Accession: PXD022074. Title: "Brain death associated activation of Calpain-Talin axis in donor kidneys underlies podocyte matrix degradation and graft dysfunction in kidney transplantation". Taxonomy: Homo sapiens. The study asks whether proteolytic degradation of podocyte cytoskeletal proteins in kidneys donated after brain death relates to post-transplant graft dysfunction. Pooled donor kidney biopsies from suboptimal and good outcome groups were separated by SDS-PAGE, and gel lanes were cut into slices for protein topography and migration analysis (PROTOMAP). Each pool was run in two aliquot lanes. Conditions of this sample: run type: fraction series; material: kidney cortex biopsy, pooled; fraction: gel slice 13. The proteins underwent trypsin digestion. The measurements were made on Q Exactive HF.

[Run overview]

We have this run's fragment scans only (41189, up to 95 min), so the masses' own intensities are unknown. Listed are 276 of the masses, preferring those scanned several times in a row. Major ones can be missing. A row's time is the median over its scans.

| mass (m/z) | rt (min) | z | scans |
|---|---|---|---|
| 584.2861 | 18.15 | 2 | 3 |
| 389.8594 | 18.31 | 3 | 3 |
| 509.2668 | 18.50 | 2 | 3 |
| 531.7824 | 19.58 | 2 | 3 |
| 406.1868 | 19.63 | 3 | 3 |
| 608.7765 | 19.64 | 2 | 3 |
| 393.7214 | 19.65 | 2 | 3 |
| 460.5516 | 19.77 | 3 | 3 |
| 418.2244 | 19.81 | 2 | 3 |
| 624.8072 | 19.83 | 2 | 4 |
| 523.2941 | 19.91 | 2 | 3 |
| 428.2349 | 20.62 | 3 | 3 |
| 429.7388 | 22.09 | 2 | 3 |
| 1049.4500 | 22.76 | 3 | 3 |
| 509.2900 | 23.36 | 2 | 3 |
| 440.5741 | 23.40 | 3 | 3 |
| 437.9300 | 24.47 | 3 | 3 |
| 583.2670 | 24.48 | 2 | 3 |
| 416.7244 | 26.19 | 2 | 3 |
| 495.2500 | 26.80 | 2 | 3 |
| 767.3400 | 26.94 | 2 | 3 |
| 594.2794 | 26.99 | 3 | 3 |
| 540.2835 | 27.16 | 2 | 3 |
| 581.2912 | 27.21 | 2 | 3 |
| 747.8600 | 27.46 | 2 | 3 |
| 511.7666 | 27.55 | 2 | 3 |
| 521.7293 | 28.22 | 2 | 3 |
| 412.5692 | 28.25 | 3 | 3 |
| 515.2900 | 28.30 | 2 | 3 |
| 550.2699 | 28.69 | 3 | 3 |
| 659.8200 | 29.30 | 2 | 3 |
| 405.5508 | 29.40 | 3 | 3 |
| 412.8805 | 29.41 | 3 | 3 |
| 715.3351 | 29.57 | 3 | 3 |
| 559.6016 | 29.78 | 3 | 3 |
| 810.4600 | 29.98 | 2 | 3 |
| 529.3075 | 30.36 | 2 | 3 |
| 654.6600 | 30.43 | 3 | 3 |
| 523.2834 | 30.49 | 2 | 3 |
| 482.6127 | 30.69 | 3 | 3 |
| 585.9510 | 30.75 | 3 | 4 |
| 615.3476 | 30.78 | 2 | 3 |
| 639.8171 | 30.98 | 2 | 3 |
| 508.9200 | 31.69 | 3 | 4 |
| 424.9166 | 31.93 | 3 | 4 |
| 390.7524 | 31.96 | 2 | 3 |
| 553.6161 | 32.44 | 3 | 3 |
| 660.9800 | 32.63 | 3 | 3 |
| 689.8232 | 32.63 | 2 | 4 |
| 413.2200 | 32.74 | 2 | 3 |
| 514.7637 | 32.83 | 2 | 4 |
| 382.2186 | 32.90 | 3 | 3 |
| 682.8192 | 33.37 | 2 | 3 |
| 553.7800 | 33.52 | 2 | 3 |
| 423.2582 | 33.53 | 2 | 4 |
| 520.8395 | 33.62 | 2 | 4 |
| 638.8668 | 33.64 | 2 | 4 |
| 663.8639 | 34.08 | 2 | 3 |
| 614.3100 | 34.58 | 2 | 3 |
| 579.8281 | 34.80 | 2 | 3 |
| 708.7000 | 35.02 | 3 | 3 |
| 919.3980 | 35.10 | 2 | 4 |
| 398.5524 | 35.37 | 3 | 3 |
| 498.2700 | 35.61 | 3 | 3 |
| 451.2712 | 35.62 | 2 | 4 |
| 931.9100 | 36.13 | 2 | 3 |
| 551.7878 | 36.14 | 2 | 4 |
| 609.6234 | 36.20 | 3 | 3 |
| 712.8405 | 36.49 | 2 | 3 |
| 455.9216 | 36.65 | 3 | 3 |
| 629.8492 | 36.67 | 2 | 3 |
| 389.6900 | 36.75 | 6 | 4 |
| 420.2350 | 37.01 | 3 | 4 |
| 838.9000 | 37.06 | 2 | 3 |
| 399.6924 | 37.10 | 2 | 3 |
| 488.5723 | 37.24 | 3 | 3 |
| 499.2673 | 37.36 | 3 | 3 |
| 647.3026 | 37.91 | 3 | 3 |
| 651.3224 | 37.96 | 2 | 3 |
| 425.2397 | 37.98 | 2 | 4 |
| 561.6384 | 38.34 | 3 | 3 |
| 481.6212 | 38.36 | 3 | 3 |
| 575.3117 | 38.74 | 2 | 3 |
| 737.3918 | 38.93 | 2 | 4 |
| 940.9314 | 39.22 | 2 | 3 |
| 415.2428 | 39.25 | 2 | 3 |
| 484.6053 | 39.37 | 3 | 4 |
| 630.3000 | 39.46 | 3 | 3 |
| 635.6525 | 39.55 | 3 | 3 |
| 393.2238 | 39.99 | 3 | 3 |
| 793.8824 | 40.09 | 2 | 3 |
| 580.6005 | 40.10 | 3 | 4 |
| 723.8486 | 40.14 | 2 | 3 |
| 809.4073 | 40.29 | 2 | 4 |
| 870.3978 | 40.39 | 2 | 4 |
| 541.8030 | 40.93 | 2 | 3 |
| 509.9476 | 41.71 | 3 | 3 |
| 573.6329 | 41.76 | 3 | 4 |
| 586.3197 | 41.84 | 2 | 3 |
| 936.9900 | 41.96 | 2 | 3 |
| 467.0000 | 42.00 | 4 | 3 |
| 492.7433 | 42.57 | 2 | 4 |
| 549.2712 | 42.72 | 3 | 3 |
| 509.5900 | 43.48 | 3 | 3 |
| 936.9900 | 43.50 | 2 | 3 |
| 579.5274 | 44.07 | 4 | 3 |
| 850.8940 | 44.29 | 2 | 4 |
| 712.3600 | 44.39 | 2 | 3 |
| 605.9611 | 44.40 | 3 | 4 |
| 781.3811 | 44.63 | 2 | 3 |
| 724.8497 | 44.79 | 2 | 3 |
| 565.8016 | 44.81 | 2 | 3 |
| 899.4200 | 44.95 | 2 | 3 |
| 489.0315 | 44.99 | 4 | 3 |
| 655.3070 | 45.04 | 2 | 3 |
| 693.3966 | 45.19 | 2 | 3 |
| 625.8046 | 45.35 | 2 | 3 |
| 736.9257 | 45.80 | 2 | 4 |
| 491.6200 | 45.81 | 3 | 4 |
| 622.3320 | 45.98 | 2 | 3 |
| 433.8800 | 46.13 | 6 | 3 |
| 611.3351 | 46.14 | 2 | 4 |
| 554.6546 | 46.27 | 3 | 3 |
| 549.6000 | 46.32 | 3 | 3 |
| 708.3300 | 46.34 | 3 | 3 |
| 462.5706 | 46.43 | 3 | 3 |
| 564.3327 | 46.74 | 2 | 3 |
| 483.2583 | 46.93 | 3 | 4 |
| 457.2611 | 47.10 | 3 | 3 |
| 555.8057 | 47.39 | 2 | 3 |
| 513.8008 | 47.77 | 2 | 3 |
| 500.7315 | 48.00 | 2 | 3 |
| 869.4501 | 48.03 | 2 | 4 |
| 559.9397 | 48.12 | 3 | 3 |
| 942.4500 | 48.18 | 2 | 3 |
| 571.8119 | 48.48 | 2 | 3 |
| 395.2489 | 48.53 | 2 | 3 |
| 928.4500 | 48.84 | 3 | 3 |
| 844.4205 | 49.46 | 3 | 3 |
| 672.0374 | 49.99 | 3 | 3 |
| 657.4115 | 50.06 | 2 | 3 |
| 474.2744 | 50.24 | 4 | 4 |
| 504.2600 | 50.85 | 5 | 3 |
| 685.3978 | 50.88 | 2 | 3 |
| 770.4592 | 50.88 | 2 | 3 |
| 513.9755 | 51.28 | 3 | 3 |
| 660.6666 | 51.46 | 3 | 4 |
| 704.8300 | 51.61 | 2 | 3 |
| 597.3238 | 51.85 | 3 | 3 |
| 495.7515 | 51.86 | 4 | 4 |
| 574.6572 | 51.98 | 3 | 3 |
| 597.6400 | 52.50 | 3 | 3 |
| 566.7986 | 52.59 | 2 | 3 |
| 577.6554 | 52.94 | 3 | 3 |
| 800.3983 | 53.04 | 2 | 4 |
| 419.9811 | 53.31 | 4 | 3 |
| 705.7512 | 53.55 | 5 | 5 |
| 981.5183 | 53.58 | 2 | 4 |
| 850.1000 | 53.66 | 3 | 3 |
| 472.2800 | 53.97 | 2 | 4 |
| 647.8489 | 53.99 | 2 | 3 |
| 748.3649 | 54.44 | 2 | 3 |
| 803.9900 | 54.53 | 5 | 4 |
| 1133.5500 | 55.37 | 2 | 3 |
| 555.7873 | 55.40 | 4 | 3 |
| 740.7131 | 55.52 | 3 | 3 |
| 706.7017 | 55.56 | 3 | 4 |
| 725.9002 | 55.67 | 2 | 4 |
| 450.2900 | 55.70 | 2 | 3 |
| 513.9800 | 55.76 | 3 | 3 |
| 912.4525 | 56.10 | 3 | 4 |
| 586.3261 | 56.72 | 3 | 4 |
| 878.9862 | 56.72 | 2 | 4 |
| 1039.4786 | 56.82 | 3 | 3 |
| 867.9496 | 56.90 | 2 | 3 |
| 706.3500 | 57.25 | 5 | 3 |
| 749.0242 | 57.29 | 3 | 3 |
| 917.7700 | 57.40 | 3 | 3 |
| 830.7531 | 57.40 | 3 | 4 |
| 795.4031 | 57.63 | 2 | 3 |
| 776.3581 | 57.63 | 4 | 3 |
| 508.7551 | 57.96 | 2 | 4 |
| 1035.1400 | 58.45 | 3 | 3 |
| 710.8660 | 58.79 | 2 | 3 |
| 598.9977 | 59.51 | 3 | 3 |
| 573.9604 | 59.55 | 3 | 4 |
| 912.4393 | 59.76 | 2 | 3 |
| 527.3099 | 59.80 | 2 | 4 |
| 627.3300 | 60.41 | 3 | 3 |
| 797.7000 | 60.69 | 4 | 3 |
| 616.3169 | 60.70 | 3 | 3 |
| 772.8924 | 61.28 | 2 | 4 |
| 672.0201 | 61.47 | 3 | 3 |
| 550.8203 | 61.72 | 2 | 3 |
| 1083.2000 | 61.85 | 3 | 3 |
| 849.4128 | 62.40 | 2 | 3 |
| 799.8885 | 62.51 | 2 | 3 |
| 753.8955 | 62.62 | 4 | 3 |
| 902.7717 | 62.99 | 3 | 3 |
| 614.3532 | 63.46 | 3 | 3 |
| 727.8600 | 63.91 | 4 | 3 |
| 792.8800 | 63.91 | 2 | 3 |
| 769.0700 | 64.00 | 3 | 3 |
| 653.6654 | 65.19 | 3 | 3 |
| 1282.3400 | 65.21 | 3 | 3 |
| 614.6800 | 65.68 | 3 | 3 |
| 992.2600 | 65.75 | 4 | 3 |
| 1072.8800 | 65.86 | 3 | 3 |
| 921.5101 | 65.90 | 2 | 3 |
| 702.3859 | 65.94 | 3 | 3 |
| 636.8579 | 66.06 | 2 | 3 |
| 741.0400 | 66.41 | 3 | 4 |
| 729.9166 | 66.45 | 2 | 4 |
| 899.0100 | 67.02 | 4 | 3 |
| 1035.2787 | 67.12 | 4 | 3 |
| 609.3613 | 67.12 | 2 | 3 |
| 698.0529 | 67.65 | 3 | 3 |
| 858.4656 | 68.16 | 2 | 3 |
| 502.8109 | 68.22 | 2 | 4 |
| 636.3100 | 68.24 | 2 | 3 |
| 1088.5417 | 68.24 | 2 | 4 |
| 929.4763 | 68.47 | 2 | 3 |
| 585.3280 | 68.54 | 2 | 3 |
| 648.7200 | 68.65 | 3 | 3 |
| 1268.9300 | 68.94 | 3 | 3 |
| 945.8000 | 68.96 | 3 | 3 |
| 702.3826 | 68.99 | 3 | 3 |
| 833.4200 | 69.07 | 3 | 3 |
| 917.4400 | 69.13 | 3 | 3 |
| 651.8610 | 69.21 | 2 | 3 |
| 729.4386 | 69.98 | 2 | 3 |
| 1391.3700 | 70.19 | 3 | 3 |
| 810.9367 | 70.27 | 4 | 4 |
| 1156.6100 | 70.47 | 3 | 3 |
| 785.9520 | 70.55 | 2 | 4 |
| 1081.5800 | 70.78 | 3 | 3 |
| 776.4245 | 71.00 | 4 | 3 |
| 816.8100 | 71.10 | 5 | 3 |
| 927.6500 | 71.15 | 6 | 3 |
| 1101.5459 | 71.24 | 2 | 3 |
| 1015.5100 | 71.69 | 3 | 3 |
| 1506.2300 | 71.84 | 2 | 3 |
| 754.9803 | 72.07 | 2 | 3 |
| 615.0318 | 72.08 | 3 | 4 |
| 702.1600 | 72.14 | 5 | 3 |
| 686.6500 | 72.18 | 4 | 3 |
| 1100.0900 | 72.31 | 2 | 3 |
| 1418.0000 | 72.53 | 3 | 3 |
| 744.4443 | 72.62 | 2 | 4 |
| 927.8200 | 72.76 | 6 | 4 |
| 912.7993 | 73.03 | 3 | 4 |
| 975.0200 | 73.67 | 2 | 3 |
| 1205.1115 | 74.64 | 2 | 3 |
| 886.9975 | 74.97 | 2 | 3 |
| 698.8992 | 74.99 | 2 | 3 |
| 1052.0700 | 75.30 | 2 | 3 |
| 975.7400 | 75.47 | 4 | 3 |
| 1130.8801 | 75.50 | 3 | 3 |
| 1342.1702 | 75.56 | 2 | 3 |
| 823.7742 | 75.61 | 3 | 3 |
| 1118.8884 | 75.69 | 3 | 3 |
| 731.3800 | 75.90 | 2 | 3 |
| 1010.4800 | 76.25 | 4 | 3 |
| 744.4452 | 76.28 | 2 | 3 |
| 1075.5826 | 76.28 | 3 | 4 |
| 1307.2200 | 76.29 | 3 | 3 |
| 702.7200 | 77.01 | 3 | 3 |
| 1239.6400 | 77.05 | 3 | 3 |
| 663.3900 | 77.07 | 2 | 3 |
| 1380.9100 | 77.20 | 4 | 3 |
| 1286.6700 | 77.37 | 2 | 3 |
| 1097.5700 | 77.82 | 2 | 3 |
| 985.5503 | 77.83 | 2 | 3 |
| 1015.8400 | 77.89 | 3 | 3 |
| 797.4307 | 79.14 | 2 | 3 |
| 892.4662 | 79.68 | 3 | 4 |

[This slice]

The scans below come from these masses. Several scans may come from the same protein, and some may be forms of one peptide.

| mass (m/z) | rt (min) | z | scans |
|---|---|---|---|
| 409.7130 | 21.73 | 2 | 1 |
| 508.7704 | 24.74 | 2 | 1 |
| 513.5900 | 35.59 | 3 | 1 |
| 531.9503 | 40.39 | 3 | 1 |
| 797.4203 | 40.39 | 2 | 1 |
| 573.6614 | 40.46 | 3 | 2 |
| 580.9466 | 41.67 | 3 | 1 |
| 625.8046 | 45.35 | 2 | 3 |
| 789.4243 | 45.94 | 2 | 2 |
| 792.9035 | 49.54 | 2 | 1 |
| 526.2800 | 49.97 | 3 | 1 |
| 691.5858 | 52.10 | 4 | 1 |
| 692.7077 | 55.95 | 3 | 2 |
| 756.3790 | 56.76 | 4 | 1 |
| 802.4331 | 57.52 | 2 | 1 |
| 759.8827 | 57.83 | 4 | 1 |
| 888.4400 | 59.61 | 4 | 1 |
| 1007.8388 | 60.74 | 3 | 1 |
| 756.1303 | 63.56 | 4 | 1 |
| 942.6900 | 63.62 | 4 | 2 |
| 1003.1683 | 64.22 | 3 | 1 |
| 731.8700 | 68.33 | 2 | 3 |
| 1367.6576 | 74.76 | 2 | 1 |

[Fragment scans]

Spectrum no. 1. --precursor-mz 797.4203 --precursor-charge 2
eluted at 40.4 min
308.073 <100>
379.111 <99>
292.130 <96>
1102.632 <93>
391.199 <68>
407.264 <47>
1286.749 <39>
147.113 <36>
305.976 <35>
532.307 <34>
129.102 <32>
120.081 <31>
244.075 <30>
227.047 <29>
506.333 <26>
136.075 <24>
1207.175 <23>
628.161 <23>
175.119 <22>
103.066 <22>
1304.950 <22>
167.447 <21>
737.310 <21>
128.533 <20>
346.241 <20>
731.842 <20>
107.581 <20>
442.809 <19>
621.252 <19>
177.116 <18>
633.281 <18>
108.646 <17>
What each peak is:
  147.113 y(1)
  346.241 y(3)
  532.307 y(5)
  1102.632 y(11)
  1286.749 y(13)
  308.073 b(2)
  379.111 b(3)
  129.102 y(1)-H2O
  244.075 b(2)-CH4SO
Candidate peptides:
- C(+57.02)M(+15.99)ALSTAVLVGEAKK, 0.90
Protein: Methylmalonate-semialdehyde/malonate-semialdehyde dehydrogenase [acylating], mitochondrial (ALDH6A1, Q02252)

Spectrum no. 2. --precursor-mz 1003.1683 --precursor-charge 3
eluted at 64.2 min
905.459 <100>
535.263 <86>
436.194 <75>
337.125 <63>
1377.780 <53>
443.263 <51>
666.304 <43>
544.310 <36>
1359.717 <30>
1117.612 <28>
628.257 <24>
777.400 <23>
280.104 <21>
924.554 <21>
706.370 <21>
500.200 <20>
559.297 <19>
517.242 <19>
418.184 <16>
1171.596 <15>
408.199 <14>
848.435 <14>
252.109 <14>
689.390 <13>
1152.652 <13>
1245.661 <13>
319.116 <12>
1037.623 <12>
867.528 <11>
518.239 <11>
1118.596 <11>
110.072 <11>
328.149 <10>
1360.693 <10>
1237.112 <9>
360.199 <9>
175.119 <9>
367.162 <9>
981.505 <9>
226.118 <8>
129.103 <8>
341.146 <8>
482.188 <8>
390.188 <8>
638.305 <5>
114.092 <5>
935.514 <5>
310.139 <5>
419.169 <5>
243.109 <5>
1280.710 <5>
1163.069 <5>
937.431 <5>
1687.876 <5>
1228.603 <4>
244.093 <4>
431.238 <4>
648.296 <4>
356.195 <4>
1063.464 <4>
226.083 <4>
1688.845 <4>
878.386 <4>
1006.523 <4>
What each peak is:
  175.119 y(1)
  360.199 y(3)
  431.238 y(4)
  559.297 y(6)
  706.370 y(7)
  777.400 y(8)
  848.435 y(9)
  905.459 y(10)
  1117.612 y(12)
  1245.661 y(13)
  1359.717 y(14)
  1687.876 y(17)
  1171.596 y(23)^2+
  1237.112 y(24)^2+
  280.104 b(2)
  337.125 b(3)
  436.194 b(4)
  535.263 b(5)
  666.304 b(6)
  878.386 b(8)
  1063.464 b(10)
  1228.603 y(24)-NH3^2+
  319.116 b(3)-H2O
  418.184 b(4)-H2O
  419.169 b(4)-NH3
  518.239 b(5)-NH3
  648.296 b(6)-H2O
  937.431 b(17)-NH3^2+
  252.109 a(2)
  408.199 a(4)
  638.305 a(6)
  226.083 int(EN-H2O)
  243.109 int(NQ)
  244.093 int(EN)
  356.195 int(LNQ)
  110.072 imm H
Candidate peptides:
- (+27.99)-NHGVVMPDANKENTLNQLVGAAFGAAGQR, 0.90
Protein: Methylmalonate-semialdehyde/malonate-semialdehyde dehydrogenase [acylating], mitochondrial (ALDH6A1, Q02252)

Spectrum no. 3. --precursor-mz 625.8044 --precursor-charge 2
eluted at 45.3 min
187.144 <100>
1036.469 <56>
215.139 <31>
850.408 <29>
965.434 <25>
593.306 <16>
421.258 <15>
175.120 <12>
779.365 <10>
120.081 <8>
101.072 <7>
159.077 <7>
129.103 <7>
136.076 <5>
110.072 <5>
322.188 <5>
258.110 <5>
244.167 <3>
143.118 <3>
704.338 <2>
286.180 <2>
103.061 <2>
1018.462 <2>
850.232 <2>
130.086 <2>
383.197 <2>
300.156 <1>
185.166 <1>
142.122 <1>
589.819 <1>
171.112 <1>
What each peak is:
  175.120 y(1)
  322.188 y(2)
  421.258 y(3)
  593.306 y(5)
  779.365 y(6)
  850.408 y(7)
  965.434 y(8)
  1036.469 y(9)
  215.139 b(2)
  286.180 b(3)
  1018.462 y(9)-H2O
  383.197 b(4)-H2O
  187.144 a(2)
  258.110 int(AE(+57.02))
  300.156 int(LAD)
  120.081 imm F
Candidate peptides:
- TLADAE(+57.02)GDVFR, 0.70
- something else, 0.30
Protein: Methylmalonate-semialdehyde/malonate-semialdehyde dehydrogenase [acylating], mitochondrial (ALDH6A1, Q02252), if the peptide is right

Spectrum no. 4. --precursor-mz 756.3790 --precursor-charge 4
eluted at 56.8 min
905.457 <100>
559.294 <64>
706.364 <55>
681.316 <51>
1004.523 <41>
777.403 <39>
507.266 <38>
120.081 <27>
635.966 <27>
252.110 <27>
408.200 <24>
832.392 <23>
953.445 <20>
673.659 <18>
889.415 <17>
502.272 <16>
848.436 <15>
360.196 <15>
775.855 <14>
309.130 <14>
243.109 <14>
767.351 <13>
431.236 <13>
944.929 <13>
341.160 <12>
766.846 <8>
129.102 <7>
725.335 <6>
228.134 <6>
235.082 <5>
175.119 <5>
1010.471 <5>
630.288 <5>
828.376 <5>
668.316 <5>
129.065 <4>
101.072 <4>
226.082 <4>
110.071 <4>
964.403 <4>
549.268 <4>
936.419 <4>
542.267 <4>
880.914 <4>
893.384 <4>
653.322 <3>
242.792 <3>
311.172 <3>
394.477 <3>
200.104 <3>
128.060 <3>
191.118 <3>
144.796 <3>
What each peak is: no assignments
Candidate peptides: unknown

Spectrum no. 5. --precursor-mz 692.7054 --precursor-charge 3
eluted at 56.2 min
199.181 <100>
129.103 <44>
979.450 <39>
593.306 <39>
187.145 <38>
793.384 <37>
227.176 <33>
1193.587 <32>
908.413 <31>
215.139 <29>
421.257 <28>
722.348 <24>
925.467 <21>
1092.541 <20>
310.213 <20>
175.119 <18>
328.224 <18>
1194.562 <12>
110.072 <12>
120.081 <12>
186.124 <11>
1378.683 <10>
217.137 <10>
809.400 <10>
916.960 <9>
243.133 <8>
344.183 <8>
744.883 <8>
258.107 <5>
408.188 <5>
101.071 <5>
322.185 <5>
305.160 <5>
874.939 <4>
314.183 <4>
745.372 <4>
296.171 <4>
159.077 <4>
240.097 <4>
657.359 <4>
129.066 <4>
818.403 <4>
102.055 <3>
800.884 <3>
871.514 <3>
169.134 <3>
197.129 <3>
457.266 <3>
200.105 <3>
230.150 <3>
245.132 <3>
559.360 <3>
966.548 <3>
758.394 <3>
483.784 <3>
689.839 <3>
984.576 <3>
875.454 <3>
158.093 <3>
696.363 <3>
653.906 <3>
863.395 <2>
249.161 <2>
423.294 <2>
What each peak is:
  175.119 y(1)
  322.185 y(2)
  421.257 y(3)
  593.306 y(5)
  722.348 y(6)
  793.384 y(7)
  908.413 y(8)
  979.450 y(9)
  1092.541 y(10)
  1193.587 y(11)
  818.403 y(15)^2+
  874.939 y(16)^2+
  925.467 y(17)^2+
  227.176 b(2)
  328.224 b(3)
  984.576 b(9)
  158.093 y(1)-NH3
  305.160 y(2)-NH3
  744.883 y(14)-H2O^2+
  745.372 y(14)-NH3^2+
  809.400 y(15)-H2O^2+
  916.960 y(17)-NH3^2+
  310.213 b(3)-H2O
  423.294 b(4)-H2O
  483.784 b(9)-H2O^2+
  199.181 a(2)
  186.124 int(GK)
  187.145 int(IT-CO)
  197.129 int(IT-H2O)
  215.139 int(IT)
  230.150 int(KT)
  240.097 int(EQ-H2O)
  243.133 int(LE)
  258.107 int(EQ)
  314.183 int(QGK)
  344.183 int(TLE)
  457.266 int(ITLE)
  101.071 imm Q
  102.055 imm E
  120.081 imm F
Candidate peptides:
- LITLEQGKTLADAEGDVFR, 0.99
Protein: Methylmalonate-semialdehyde/malonate-semialdehyde dehydrogenase [acylating], mitochondrial (ALDH6A1, Q02252)

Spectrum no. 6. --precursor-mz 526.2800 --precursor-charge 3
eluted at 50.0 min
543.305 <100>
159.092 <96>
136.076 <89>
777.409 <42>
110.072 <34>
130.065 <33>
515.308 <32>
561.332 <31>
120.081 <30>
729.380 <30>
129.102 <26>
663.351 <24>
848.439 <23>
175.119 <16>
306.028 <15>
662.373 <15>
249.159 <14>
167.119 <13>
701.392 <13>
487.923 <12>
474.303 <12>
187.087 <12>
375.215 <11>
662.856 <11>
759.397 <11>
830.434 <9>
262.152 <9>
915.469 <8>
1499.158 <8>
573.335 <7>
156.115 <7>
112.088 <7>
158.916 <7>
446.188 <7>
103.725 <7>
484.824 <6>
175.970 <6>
What each peak is:
  175.119 y(1)
  262.152 y(2)
  474.303 y(4)
  561.332 y(5)
  662.373 y(6)
  777.409 y(7)
  848.439 y(8)
  375.215 b(3)
  543.305 b(5)
  729.380 b(6)
  759.397 y(7)-H2O
  830.434 y(8)-H2O
  515.308 a(5)
  701.392 a(6)
  112.088 imm R-NH3
  120.081 imm F
  159.092 imm W
Candidate peptides:
- RAFPAWADTSVLSR, 0.99
Protein: Methylmalonate-semialdehyde/malonate-semialdehyde dehydrogenase [acylating], mitochondrial (ALDH6A1, Q02252)

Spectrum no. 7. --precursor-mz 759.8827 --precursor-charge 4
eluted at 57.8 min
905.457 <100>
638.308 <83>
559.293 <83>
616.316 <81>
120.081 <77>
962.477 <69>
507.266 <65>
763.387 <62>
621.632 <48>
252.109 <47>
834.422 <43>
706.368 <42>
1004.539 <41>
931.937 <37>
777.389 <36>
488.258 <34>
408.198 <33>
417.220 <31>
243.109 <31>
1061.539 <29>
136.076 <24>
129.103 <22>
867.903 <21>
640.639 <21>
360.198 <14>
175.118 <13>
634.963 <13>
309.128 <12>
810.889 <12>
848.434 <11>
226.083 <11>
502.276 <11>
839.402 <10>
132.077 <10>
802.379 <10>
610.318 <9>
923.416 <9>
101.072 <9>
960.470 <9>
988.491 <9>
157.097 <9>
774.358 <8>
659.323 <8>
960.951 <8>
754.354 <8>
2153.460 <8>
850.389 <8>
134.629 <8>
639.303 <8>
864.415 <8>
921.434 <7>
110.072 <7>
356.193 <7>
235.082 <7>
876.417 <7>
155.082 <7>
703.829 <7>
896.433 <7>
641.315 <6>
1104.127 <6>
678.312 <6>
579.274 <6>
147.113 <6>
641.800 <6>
What each peak is: no assignments
Candidate peptides: unknown

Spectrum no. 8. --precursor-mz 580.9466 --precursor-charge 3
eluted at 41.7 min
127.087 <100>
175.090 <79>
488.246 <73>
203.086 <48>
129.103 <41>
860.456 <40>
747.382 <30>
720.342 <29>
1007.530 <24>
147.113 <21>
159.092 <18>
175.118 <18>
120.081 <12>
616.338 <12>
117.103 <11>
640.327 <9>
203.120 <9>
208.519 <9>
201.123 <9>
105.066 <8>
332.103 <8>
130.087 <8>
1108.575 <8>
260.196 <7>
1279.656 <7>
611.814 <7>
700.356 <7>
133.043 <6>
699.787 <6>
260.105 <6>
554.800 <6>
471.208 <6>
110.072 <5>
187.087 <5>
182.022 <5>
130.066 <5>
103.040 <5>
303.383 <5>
What each peak is:
  175.118 y(1)
  488.246 y(4)
  616.338 y(5)
  747.382 y(6)
  860.456 y(7)
  1007.530 y(8)
  1108.575 y(9)
  554.800 y(9)^2+
  611.814 y(10)^2+
  1279.656 y(11)
  640.327 y(11)^2+
  720.342 y(12)^2+
  203.086 b(2)
  175.090 a(2)
  260.105 int(VC(+57.02))
  332.103 int(C(+57.02)GN)
  120.081 imm F
  133.043 imm C(cam)
Candidate peptides:
- AMVC(+57.02)GNTFLMKPSER, 0.99
Protein: Methylmalonate-semialdehyde/malonate-semialdehyde dehydrogenase [acylating], mitochondrial (ALDH6A1, Q02252)

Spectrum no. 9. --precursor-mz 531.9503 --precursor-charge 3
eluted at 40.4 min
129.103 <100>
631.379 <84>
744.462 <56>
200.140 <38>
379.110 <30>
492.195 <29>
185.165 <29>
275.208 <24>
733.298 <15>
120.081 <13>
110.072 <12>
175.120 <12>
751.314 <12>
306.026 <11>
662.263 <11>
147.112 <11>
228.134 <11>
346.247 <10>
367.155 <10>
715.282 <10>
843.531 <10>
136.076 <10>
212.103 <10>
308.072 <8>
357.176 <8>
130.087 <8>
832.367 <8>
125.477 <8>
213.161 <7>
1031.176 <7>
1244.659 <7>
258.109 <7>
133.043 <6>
Same neutral mass as scan 1, in a different charge state and at about the same time. Shared peaks include that scan's b(2), b(3), y(1) and y(3).
What each peak is:
  147.112 y(1)
  275.208 y(2)
  346.247 y(3)
  631.379 y(6)
  744.462 y(7)
  843.531 y(8)
  308.072 b(2)
  379.110 b(3)
  492.195 b(4)
  751.314 b(7)
  129.103 y(1)-H2O
  130.087 y(1)-NH3
  662.263 b(6)-H2O
  733.298 b(7)-H2O
  832.367 b(8)-H2O
  133.043 a(1)
  185.165 int(VL-CO)
  200.140 int(AK)
  213.161 int(VL)
  258.109 int(GEA)
  357.176 int(VGEA)
Candidate peptides:
- C(+57.02)M(+15.99)ALSTAVLVGEAKK, 0.99
Protein: Methylmalonate-semialdehyde/malonate-semialdehyde dehydrogenase [acylating], mitochondrial (ALDH6A1, Q02252)

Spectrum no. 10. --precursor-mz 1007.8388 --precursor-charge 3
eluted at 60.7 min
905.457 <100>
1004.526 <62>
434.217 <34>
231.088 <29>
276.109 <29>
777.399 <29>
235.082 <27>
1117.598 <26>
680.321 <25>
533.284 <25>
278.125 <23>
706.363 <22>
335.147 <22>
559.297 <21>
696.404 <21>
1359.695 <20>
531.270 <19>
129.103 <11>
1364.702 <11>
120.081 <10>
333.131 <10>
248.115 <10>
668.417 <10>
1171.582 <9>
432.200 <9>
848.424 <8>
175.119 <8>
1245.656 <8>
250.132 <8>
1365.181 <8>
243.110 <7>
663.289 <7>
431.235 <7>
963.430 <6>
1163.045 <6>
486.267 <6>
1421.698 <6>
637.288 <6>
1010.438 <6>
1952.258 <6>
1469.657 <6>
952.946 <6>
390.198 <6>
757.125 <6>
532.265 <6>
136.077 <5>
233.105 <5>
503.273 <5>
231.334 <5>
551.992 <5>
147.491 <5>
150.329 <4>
Relative to scan 2, this peptide measures about 14.01 Da heavier. Shared peaks include scan 2's y(7), y(8), y(9), y(10), y(12), y(13), y(14) and y(23)^2+. Moved by the same mass: scan 2's b(6) to 680.321.
What each peak is:
  175.119 y(1)
  431.235 y(4)
  559.297 y(6)
  706.363 y(7)
  777.399 y(8)
  848.424 y(9)
  905.457 y(10)
  1004.526 y(11)
  1117.598 y(12)
  1245.656 y(13)
  1359.695 y(14)
  1171.582 y(23)^2+
  278.125 b(2)
  335.147 b(3)
  434.217 b(4)
  533.284 b(5)
  680.321 b(6)
  963.430 b(9)
  952.946 b(17)^2+
  663.289 b(6)-NH3
  250.132 a(2)
  243.110 int(NQ)
  120.081 imm F
Candidate peptides:
- (+26.02)-NHGVVM(+15.99)PDANKENTLNQLVGAAFGAAGQR, 0.90
Protein: Methylmalonate-semialdehyde/malonate-semialdehyde dehydrogenase [acylating], mitochondrial (ALDH6A1, Q02252)

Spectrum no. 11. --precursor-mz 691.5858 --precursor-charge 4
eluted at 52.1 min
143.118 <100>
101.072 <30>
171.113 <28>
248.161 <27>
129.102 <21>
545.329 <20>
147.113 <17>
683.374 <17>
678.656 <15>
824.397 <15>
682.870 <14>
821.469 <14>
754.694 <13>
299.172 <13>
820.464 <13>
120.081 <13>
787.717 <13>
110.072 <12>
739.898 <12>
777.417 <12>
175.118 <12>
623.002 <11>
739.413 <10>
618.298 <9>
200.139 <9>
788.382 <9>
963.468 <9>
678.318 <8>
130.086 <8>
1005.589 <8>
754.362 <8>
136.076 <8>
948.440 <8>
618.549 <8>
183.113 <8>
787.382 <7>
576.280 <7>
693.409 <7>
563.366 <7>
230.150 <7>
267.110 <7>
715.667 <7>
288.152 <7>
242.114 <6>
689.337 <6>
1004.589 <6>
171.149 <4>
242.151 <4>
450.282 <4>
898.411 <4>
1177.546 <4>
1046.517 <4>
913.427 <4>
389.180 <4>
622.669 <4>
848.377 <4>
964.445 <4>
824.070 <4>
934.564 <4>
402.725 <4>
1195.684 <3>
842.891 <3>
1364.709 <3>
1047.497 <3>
What each peak is: no assignments
Candidate peptides: no reliable match

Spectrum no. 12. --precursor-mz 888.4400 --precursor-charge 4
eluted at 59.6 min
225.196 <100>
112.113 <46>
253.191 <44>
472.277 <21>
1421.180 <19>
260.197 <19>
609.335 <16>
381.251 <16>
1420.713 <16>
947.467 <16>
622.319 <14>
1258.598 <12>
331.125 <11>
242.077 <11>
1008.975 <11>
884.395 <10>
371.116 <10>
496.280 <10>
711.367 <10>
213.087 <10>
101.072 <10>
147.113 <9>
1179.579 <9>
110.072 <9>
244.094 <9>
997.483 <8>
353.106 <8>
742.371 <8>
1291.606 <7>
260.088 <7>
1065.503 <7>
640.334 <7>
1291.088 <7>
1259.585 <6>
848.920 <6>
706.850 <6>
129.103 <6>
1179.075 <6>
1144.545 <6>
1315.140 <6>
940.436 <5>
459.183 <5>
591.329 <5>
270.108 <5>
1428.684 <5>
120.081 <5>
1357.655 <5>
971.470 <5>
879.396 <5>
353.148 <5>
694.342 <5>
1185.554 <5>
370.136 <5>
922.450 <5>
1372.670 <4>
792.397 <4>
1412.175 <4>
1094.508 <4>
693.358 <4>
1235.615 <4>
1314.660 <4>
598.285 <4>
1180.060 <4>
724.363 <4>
What each peak is:
  147.113 y(1)
  260.197 y(2)
  472.277 y(4)
  609.335 y(5)
  724.363 y(6)
  884.395 y(7)
  997.483 y(8)
  1144.545 y(9)
  1258.598 y(10)
  1357.655 y(11)
  1428.684 y(12)
  940.436 y(16)^2+
  1008.975 y(17)^2+
  1065.503 y(18)^2+
  1179.075 y(20)^2+
  1235.615 y(21)^2+
  1314.660 y(23)^2+
  1420.713 y(25)^2+
  947.467 y(25)^3+
  253.191 b(2)
  381.251 b(3)
  496.280 b(4)
  640.334 b(6)
  711.367 b(7)
  129.103 y(1)-H2O
  591.329 y(5)-H2O
  1412.175 y(25)-NH3^2+
  622.319 b(6)-H2O
  693.358 b(7)-H2O
  694.342 b(7)-NH3
  1291.606 b(13)-NH3
  112.113 a(1)
  225.196 a(2)
  213.087 int(PD)
  242.077 int(DSG-H2O)
  244.094 int(QD)
  260.088 int(DSG)
  270.108 int(PDG)
  331.125 int(QDS)
  598.285 int(PDGTLN)
  101.072 imm Q
  110.072 imm H
  120.081 imm F
  1179.579 y(20)^2+ isotope
Candidate peptides:
- (+26.02)-LLQDSGAPDGTLNIIHGQHEAVNFIC(+57.02)DHPDIK, 0.85
- something else, 0.15
Protein: Methylmalonate-semialdehyde/malonate-semialdehyde dehydrogenase [acylating], mitochondrial (ALDH6A1, Q02252)

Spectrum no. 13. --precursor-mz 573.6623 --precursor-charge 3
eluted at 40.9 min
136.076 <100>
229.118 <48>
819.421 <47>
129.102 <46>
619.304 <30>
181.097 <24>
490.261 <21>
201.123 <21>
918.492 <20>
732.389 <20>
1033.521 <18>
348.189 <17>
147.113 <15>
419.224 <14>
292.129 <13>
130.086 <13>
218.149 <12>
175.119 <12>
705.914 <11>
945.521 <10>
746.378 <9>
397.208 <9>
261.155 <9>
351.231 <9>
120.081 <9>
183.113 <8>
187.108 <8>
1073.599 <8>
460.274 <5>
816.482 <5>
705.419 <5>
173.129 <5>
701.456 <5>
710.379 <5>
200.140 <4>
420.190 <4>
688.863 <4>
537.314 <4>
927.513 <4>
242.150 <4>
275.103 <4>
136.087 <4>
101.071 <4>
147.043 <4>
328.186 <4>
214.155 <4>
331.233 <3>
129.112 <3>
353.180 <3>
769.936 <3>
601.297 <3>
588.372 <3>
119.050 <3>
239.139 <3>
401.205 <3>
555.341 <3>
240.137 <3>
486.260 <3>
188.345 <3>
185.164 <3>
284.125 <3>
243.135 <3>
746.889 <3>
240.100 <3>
What each peak is:
  147.113 y(1)
  218.149 y(2)
  331.233 y(3)
  460.274 y(4)
  588.372 y(5)
  701.456 y(6)
  351.231 y(6)^2+
  816.482 y(7)
  945.521 y(8)
  537.314 y(9)^2+
  292.129 b(2)
  420.190 b(3)
  129.102 y(1)-H2O
  130.086 y(1)-NH3
  200.140 y(2)-H2O
  201.123 y(2)-NH3
  927.513 y(8)-H2O
  705.419 y(12)-H2O^2+
  705.914 y(12)-NH3^2+
  769.936 y(13)-NH3^2+
  275.103 b(2)-NH3
  101.071 imm Q
  136.076 imm Y
Candidate peptides:
- YQQLIKEN(+0.98)LKEIAK, 0.99
Protein: Methylmalonate-semialdehyde/malonate-semialdehyde dehydrogenase [acylating], mitochondrial (ALDH6A1, Q02252)

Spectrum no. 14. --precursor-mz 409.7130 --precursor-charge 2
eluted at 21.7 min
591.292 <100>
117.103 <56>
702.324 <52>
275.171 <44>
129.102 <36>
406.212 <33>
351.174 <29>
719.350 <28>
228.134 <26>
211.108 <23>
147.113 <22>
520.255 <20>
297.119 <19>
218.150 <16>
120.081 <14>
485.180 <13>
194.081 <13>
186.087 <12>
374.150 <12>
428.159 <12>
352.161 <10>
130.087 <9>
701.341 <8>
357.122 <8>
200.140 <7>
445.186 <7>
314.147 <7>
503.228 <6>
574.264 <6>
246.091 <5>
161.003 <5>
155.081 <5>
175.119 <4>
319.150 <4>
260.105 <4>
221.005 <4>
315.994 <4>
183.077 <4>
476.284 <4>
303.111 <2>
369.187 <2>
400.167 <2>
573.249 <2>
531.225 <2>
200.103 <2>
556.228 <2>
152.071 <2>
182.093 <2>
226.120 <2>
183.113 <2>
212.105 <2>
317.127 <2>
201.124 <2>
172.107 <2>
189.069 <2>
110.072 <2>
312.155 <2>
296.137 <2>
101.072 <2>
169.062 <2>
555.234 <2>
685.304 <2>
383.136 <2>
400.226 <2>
What each peak is:
  147.113 y(1)
  218.150 y(2)
  275.171 y(3)
  406.212 y(4)
  520.255 y(5)
  591.292 y(6)
  719.350 y(7)
  228.134 b(2)
  129.102 y(1)-H2O
  130.087 y(1)-NH3
  201.124 y(2)-NH3
  503.228 y(5)-NH3
  574.264 y(6)-NH3
  702.324 y(7)-NH3
  211.108 b(2)-NH3
  200.140 a(2)
  172.107 int(QA-CO)
  186.087 int(AN)
  189.069 int(MG)
  200.103 int(QA)
  246.091 int(NM)
  260.105 int(MGA)
  303.111 int(NMG)
  314.147 int(QAN)
  317.127 int(ANM)
  374.150 int(ANMG)
  445.186 int(QANM)
  101.072 imm Q
Candidate peptides:
- VQANMGAK, 0.99
Protein: Methylmalonate-semialdehyde/malonate-semialdehyde dehydrogenase [acylating], mitochondrial (ALDH6A1, Q02252)

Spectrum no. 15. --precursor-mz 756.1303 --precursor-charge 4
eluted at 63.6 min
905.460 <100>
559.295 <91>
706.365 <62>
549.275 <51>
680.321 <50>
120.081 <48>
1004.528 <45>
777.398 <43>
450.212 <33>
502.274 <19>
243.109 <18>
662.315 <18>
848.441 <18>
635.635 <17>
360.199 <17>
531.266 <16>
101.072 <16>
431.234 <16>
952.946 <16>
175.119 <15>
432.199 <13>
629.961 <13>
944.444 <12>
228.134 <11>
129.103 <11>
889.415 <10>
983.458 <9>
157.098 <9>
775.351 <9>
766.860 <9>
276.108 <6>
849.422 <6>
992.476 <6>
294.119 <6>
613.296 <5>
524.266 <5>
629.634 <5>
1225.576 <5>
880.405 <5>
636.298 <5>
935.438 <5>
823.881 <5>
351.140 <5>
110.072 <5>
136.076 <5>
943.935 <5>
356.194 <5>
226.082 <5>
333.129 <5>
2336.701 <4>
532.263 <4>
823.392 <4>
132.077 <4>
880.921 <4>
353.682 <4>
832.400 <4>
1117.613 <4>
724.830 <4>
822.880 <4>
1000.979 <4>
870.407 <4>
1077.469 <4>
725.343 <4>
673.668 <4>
Compared with scan 2, this peptide measures about 14.01 Da heavier. Shared peaks include scan 2's y(3), y(4), y(6), y(7), y(8), y(9), y(10) and y(12). Shifted by that mass: that scan's b(2) to 294.119, b(3) to 351.140, b(4) to 450.212, b(5) to 549.275, b(6) to 680.321.
What each peak is:
  175.119 y(1)
  360.199 y(3)
  431.234 y(4)
  502.274 y(5)
  559.295 y(6)
  706.365 y(7)
  353.682 y(7)^2+
  777.398 y(8)
  848.441 y(9)
  905.460 y(10)
  1004.528 y(11)
  1117.613 y(12)
  294.119 b(2)
  351.140 b(3)
  450.212 b(4)
  549.275 b(5)
  680.321 b(6)
  1077.469 b(10)
  724.830 b(13)^2+
  775.351 b(14)^2+
  952.946 b(17)^2+
  635.635 b(17)^3+
  276.108 b(2)-H2O
  333.129 b(3)-H2O
  432.199 b(4)-H2O
  531.266 b(5)-H2O
  662.315 b(6)-H2O
  822.880 b(15)-H2O^2+
  823.392 b(15)-NH3^2+
  880.405 b(16)-NH3^2+
  943.935 b(17)-H2O^2+
  944.444 b(17)-NH3^2+
  1000.979 b(18)-NH3^2+
  129.103 int(GV-CO)
  157.098 int(GV)
  228.134 int(LN)
  243.109 int(NQ)
  356.194 int(LNQ)
  101.072 imm Q
  110.072 imm H
  120.081 imm F
Candidate peptides:
- (+42.01)-NHGVVMPDANKENTLNQLVGAAFGAAGQR, 0.90
Protein: Methylmalonate-semialdehyde/malonate-semialdehyde dehydrogenase [acylating], mitochondrial (ALDH6A1, Q02252)

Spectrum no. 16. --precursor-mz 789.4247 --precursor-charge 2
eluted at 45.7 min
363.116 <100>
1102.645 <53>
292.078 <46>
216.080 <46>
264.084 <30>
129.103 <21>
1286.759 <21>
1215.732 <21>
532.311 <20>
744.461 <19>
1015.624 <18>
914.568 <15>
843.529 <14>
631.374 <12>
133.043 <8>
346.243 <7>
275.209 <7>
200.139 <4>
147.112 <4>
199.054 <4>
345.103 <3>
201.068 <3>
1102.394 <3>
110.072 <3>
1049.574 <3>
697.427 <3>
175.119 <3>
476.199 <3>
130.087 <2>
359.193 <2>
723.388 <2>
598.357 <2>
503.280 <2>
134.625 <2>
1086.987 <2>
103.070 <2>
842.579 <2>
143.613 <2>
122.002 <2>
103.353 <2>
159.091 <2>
Relative to scan 1, this peptide measures about 15.99 Da lighter. Recurring here: that scan's y(1), y(3), y(5), y(11) and y(13). Shifted by that mass: scan 1's b(2) to 292.078, b(3) to 363.116.
What each peak is:
  147.112 y(1)
  275.209 y(2)
  346.243 y(3)
  532.311 y(5)
  631.374 y(6)
  744.461 y(7)
  843.529 y(8)
  914.568 y(9)
  1015.624 y(10)
  1102.645 y(11)
  1215.732 y(12)
  1286.759 y(13)
  292.078 b(2)
  363.116 b(3)
  476.199 b(4)
  129.103 y(1)-H2O
  130.087 y(1)-NH3
  345.103 b(3)-H2O
  133.043 a(1)
  264.084 a(2)
  200.139 int(AK)
  359.193 int(STAV)
Candidate peptides:
- C(+57.02)MALSTAVLVGEAKK, 0.99
Protein: Methylmalonate-semialdehyde/malonate-semialdehyde dehydrogenase [acylating], mitochondrial (ALDH6A1, Q02252)

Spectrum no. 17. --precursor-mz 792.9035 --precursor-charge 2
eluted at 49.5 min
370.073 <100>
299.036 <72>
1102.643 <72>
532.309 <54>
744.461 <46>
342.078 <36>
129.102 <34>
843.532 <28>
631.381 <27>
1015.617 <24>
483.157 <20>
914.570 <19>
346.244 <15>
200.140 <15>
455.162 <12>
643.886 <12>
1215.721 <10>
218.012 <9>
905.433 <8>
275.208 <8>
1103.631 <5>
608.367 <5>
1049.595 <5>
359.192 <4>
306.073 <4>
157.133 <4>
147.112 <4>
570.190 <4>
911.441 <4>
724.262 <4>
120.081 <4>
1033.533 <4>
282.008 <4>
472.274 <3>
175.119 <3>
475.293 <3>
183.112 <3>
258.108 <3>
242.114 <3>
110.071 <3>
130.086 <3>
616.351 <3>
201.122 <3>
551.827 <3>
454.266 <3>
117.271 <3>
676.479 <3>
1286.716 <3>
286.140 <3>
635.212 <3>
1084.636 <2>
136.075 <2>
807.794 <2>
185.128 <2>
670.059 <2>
Compared with scan 1, this peptide measures about 9.03 Da lighter. Recurring here: that scan's y(1), y(3), y(5) and y(11). Moved by the same mass: scan 1's b(2) to 299.036, b(3) to 370.073.
What each peak is:
  147.112 y(1)
  275.208 y(2)
  346.244 y(3)
  475.293 y(4)
  532.309 y(5)
  631.381 y(6)
  744.461 y(7)
  843.532 y(8)
  914.570 y(9)
  1015.617 y(10)
  1102.643 y(11)
  551.827 y(11)^2+
  1215.721 y(12)
  608.367 y(12)^2+
  643.886 y(13)^2+
  299.036 b(2)
  370.073 b(3)
  483.157 b(4)
  570.190 b(5)
  129.102 y(1)-H2O
  130.086 y(1)-NH3
  1084.636 y(11)-H2O
  306.073 b(3)-CH4SO
  724.262 b(7)-H2O
  342.078 a(3)
  455.162 a(4)
  157.133 int(AL-CO)
  183.112 int(LS-H2O)
  185.128 int(AL)
  200.140 int(AK)
  201.122 int(LS)
  258.108 int(GEA)
  286.140 int(VGE)
  359.192 int(STAV)
Candidate peptides:
- C(+47.98)M(+15.99)ALSTAVLVGEAKK, 0.90
Protein: Methylmalonate-semialdehyde/malonate-semialdehyde dehydrogenase [acylating], mitochondrial (ALDH6A1, Q02252)

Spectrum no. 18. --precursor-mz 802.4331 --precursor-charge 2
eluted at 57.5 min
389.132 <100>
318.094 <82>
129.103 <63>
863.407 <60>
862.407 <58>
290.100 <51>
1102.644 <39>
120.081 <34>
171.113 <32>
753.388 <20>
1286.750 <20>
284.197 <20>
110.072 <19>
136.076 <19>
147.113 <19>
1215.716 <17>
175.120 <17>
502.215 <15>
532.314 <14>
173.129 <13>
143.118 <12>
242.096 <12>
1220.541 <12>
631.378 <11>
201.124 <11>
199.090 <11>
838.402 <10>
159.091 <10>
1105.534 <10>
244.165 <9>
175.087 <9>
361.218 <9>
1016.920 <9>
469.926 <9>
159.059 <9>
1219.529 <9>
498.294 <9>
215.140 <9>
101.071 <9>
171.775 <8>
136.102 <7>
What each peak is:
  147.113 y(1)
  532.314 y(5)
  631.378 y(6)
  1102.644 y(11)
  1215.716 y(12)
  1286.750 y(13)
  318.094 b(2)
  389.132 b(3)
  502.215 b(4)
  129.103 y(1)-H2O
  159.059 a(1)
  290.100 a(2)
  143.118 int(AV-CO)
  171.113 int(AV)
  173.129 int(LS-CO)
  201.124 int(LS)
  284.197 int(AVL)
Candidate peptides:
- (+26.02)-C(+57.02)MALSTAVLVGEAKK, 0.35
- something else, 0.65
Protein: Methylmalonate-semialdehyde/malonate-semialdehyde dehydrogenase [acylating], mitochondrial (ALDH6A1, Q02252), if the peptide is right

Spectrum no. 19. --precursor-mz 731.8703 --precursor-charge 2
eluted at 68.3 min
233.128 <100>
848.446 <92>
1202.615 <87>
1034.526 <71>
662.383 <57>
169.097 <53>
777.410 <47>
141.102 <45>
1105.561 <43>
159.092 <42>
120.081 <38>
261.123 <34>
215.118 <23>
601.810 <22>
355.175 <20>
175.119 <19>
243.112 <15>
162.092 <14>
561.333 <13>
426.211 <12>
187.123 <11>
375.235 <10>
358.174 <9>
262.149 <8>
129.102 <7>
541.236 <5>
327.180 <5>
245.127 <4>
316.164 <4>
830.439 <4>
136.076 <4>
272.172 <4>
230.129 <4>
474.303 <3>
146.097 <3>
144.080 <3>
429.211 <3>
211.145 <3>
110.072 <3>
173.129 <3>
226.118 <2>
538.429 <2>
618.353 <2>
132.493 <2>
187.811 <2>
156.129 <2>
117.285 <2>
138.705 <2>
Compared with scan 6, the neutral mass is about 114.09 Da lighter. The peaks in common include scan 6's y(1), y(2), y(4), y(5), y(6), y(7) and y(8). Shifted by that mass: that scan's b(3) to 261.123 (b(2) here), b(5) to 429.211 (b(4) here).
What each peak is:
  175.119 y(1)
  262.149 y(2)
  375.235 y(3)
  474.303 y(4)
  561.333 y(5)
  662.383 y(6)
  777.410 y(7)
  848.446 y(8)
  1034.526 y(9)
  1105.561 y(10)
  1202.615 y(11)
  601.810 y(11)^2+
  261.123 b(2)
  358.174 b(3)
  429.211 b(4)
  245.127 y(2)-NH3
  830.439 y(8)-H2O
  243.112 b(2)-H2O
  233.128 a(2)
  141.102 int(PA-CO)
  169.097 int(PA)
  316.164 int(FPA)
  355.175 int(PAW)
  426.211 int(PAWA)
  541.236 int(PAWAD)
  120.081 imm F
  159.092 imm W
Candidate peptides:
- (+42.01)-AFPAWADTSVLSR, 0.80
- something else, 0.20
Protein: Methylmalonate-semialdehyde/malonate-semialdehyde dehydrogenase [acylating], mitochondrial (ALDH6A1, Q02252), if the peptide is right

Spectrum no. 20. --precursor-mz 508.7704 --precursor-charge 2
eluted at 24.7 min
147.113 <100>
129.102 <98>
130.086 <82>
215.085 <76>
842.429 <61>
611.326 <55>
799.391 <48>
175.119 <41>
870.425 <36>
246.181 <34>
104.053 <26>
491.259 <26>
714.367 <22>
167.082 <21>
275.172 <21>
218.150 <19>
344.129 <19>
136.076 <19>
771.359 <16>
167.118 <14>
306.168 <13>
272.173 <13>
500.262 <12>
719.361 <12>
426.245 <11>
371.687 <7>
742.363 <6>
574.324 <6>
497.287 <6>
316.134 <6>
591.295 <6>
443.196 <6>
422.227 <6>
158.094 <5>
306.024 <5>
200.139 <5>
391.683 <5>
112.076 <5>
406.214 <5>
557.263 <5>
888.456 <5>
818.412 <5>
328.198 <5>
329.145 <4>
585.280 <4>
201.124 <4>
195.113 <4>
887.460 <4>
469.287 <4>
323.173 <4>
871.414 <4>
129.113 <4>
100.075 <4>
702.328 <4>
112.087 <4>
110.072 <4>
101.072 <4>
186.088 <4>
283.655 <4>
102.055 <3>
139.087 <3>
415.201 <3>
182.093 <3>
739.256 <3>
Compared with scan 14, the neutral mass is about 198.11 Da heavier. The peaks in common include that scan's y(1), y(2), y(3), y(4), y(6) and y(7). Shifted by that mass: scan 14's b(2) to 426.245 (b(3) here).
What each peak is:
  147.113 y(1)
  218.150 y(2)
  275.172 y(3)
  406.214 y(4)
  591.295 y(6)
  719.361 y(7)
  818.412 y(8)
  426.245 b(3)
  497.287 b(4)
  611.326 b(5)
  306.168 b(5)^2+
  742.363 b(6)
  371.687 b(6)^2+
  799.391 b(7)
  870.425 b(8)
  129.102 y(1)-H2O
  130.086 y(1)-NH3
  200.139 y(2)-H2O
  201.124 y(2)-NH3
  702.328 y(7)-NH3
  391.683 b(7)-NH3^2+
  469.287 a(4)
  714.367 a(6)
  842.429 a(8)
  500.262 parent-NH3^2+
  158.094 int(AN-CO)
  186.088 int(AN)
  101.072 imm Q
  104.053 imm M
  112.087 imm R-NH3
  129.113 imm R
Candidate peptides:
- (+42.01)-RVQANMGAK, 0.85
- something else, 0.15
Protein: Methylmalonate-semialdehyde/malonate-semialdehyde dehydrogenase [acylating], mitochondrial (ALDH6A1, Q02252)

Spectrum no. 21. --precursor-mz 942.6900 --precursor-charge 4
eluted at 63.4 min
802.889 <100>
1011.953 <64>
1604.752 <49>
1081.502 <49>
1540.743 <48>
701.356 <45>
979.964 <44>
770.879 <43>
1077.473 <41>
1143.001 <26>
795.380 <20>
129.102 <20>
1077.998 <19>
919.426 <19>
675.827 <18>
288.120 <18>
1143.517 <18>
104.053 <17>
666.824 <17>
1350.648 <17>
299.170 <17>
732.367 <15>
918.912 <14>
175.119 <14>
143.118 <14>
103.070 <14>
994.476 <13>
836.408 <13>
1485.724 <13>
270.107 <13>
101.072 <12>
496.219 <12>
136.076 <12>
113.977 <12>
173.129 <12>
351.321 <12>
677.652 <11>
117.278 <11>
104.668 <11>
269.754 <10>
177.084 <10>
What each peak is:
  175.119 y(1)
  701.356 y(5)
  1604.752 y(13)
  802.889 y(13)^2+
  918.912 y(15)^2+
  1011.953 y(17)^2+
  1077.473 y(18)^2+
  1143.001 y(19)^2+
  299.170 b(3)
  994.476 b(9)
  1081.502 b(10)
  1143.517 b(31)^3+
  770.879 y(13)-CH4SO^2+
  1350.648 b(13)-H2O
  675.827 b(13)-H2O^2+
  732.367 b(14)-H2O^2+
  143.118 a(2)
  270.107 int(GET-H2O)
  288.120 int(GET)
  104.053 imm M
  136.076 imm Y
Candidate peptides:
- GLQVVEHAC(+57.02)SVTSLMMGETMPSITKDM(+15.99)DLYSYR isolated at M+2, 0.90
Protein: Methylmalonate-semialdehyde/malonate-semialdehyde dehydrogenase [acylating], mitochondrial (ALDH6A1, Q02252)

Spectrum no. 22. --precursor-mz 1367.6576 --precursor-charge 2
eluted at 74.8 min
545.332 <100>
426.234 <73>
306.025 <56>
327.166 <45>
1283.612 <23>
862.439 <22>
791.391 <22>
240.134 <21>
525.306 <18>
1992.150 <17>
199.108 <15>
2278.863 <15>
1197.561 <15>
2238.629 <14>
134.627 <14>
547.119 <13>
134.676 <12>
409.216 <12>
What each peak is:
  545.332 y(5)
  199.108 b(2)
  327.166 b(3)
  426.234 b(4)
  525.306 b(5)
  791.391 b(7)
  862.439 b(8)
  409.216 b(4)-NH3
Candidate peptides:
- (+27.99)-GLQVVEHAC(+57.02)SVTSLMMGETMPSITK, 0.40
- something else, 0.60
Protein: Methylmalonate-semialdehyde/malonate-semialdehyde dehydrogenase [acylating], mitochondrial (ALDH6A1, Q02252), if the peptide is right

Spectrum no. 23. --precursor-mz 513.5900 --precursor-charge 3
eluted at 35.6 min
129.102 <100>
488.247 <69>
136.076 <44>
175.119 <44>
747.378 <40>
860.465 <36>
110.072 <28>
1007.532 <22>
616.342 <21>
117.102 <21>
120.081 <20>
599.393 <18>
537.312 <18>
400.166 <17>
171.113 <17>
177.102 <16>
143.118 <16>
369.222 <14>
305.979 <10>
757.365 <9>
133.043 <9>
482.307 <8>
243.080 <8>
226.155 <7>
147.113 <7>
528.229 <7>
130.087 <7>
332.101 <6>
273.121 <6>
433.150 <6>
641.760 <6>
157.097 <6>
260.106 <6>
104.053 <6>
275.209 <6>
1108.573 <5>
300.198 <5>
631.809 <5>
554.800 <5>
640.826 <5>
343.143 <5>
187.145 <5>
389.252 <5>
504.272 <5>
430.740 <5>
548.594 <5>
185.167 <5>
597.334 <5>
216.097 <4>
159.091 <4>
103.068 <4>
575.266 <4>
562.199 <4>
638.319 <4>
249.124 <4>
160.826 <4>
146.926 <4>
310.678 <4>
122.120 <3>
Relative to scan 8, the neutral mass is about 202.07 Da lighter. Shared peaks include that scan's y(1), y(4), y(5), y(6), y(7), y(8), y(9) and y(9)^2+.
What each peak is:
  175.119 y(1)
  488.247 y(4)
  616.342 y(5)
  747.378 y(6)
  860.465 y(7)
  430.740 y(7)^2+
  1007.532 y(8)
  504.272 y(8)^2+
  1108.573 y(9)
  554.800 y(9)^2+
  260.106 b(2)
  631.809 y(11)-NH3^2+
  273.121 int(GNT)
  332.101 int(C(+57.02)GN)
  433.150 int(C(+57.02)GNT)
  104.053 imm M
  120.081 imm F
  133.043 imm C(cam)
Candidate peptides:
- VC(+57.02)GNTFLMKPSER, 0.99
Protein: Methylmalonate-semialdehyde/malonate-semialdehyde dehydrogenase [acylating], mitochondrial (ALDH6A1, Q02252)

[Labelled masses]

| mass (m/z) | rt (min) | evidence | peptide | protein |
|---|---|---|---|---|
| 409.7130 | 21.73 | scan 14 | VQANMGAK | ALDH6A1 |
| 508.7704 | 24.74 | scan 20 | (+42.01)-RVQANMGAK | ALDH6A1 |
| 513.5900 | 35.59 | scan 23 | VC(+57.02)GNTFLMKPSER | ALDH6A1 |
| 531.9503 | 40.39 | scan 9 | C(+57.02)M(+15.99)ALSTAVLVGEAKK | ALDH6A1 |
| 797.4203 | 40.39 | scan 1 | C(+57.02)M(+15.99)ALSTAVLVGEAKK | ALDH6A1 |
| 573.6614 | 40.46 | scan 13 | YQQLIKEN(+0.98)LKEIAK | ALDH6A1 |
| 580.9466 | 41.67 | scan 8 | AMVC(+57.02)GNTFLMKPSER | ALDH6A1 |
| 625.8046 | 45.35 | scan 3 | TLADAE(+57.02)GDVFR (uncertain) | ALDH6A1, if the peptide is right |
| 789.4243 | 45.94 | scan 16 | C(+57.02)MALSTAVLVGEAKK | ALDH6A1 |
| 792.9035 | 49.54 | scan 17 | C(+47.98)M(+15.99)ALSTAVLVGEAKK | ALDH6A1 |
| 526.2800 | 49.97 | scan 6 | RAFPAWADTSVLSR | ALDH6A1 |
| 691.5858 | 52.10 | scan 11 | unknown | - |
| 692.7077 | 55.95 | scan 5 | LITLEQGKTLADAEGDVFR | ALDH6A1 |
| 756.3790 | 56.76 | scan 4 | unknown | - |
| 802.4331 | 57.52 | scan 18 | (+26.02)-C(+57.02)MALSTAVLVGEAKK (only a guess) | ALDH6A1, if the peptide is right |
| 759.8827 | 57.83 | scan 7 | unknown | - |
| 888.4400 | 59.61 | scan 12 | (+26.02)-LLQDSGAPDGTLNIIHGQHEAVNFIC(+57.02)DHPDIK | ALDH6A1 |
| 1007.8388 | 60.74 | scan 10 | (+26.02)-NHGVVM(+15.99)PDANKENTLNQLVGAAFGAAGQR | ALDH6A1 |
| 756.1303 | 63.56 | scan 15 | (+42.01)-NHGVVMPDANKENTLNQLVGAAFGAAGQR | ALDH6A1 |
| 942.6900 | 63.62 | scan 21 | GLQVVEHAC(+57.02)SVTSLMMGETMPSITKDM(+15.99)DLYSYR isolated at M+2 | ALDH6A1 |
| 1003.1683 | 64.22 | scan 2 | (+27.99)-NHGVVMPDANKENTLNQLVGAAFGAAGQR | ALDH6A1 |
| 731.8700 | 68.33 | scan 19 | (+42.01)-AFPAWADTSVLSR (uncertain) | ALDH6A1, if the peptide is right |
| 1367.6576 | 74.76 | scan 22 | (+27.99)-GLQVVEHAC(+57.02)SVTSLMMGETMPSITK (only a guess) | ALDH6A1, if the peptide is right |

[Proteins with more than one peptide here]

- Scans 1, 2, 5, 6, 8, 9, 10, 12, 13, 14, 15, 16, 17, 20, 21 and 23: 11 peptides of Methylmalonate-semialdehyde/malonate-semialdehyde dehydrogenase [acylating], mitochondrial (ALDH6A1, Q02252). These scans cover residues 88-101, 108-173, 199-213, 224-255 and 279-331 of its 535 residues. Scans 3, 18, 19 and 22 may belong here too.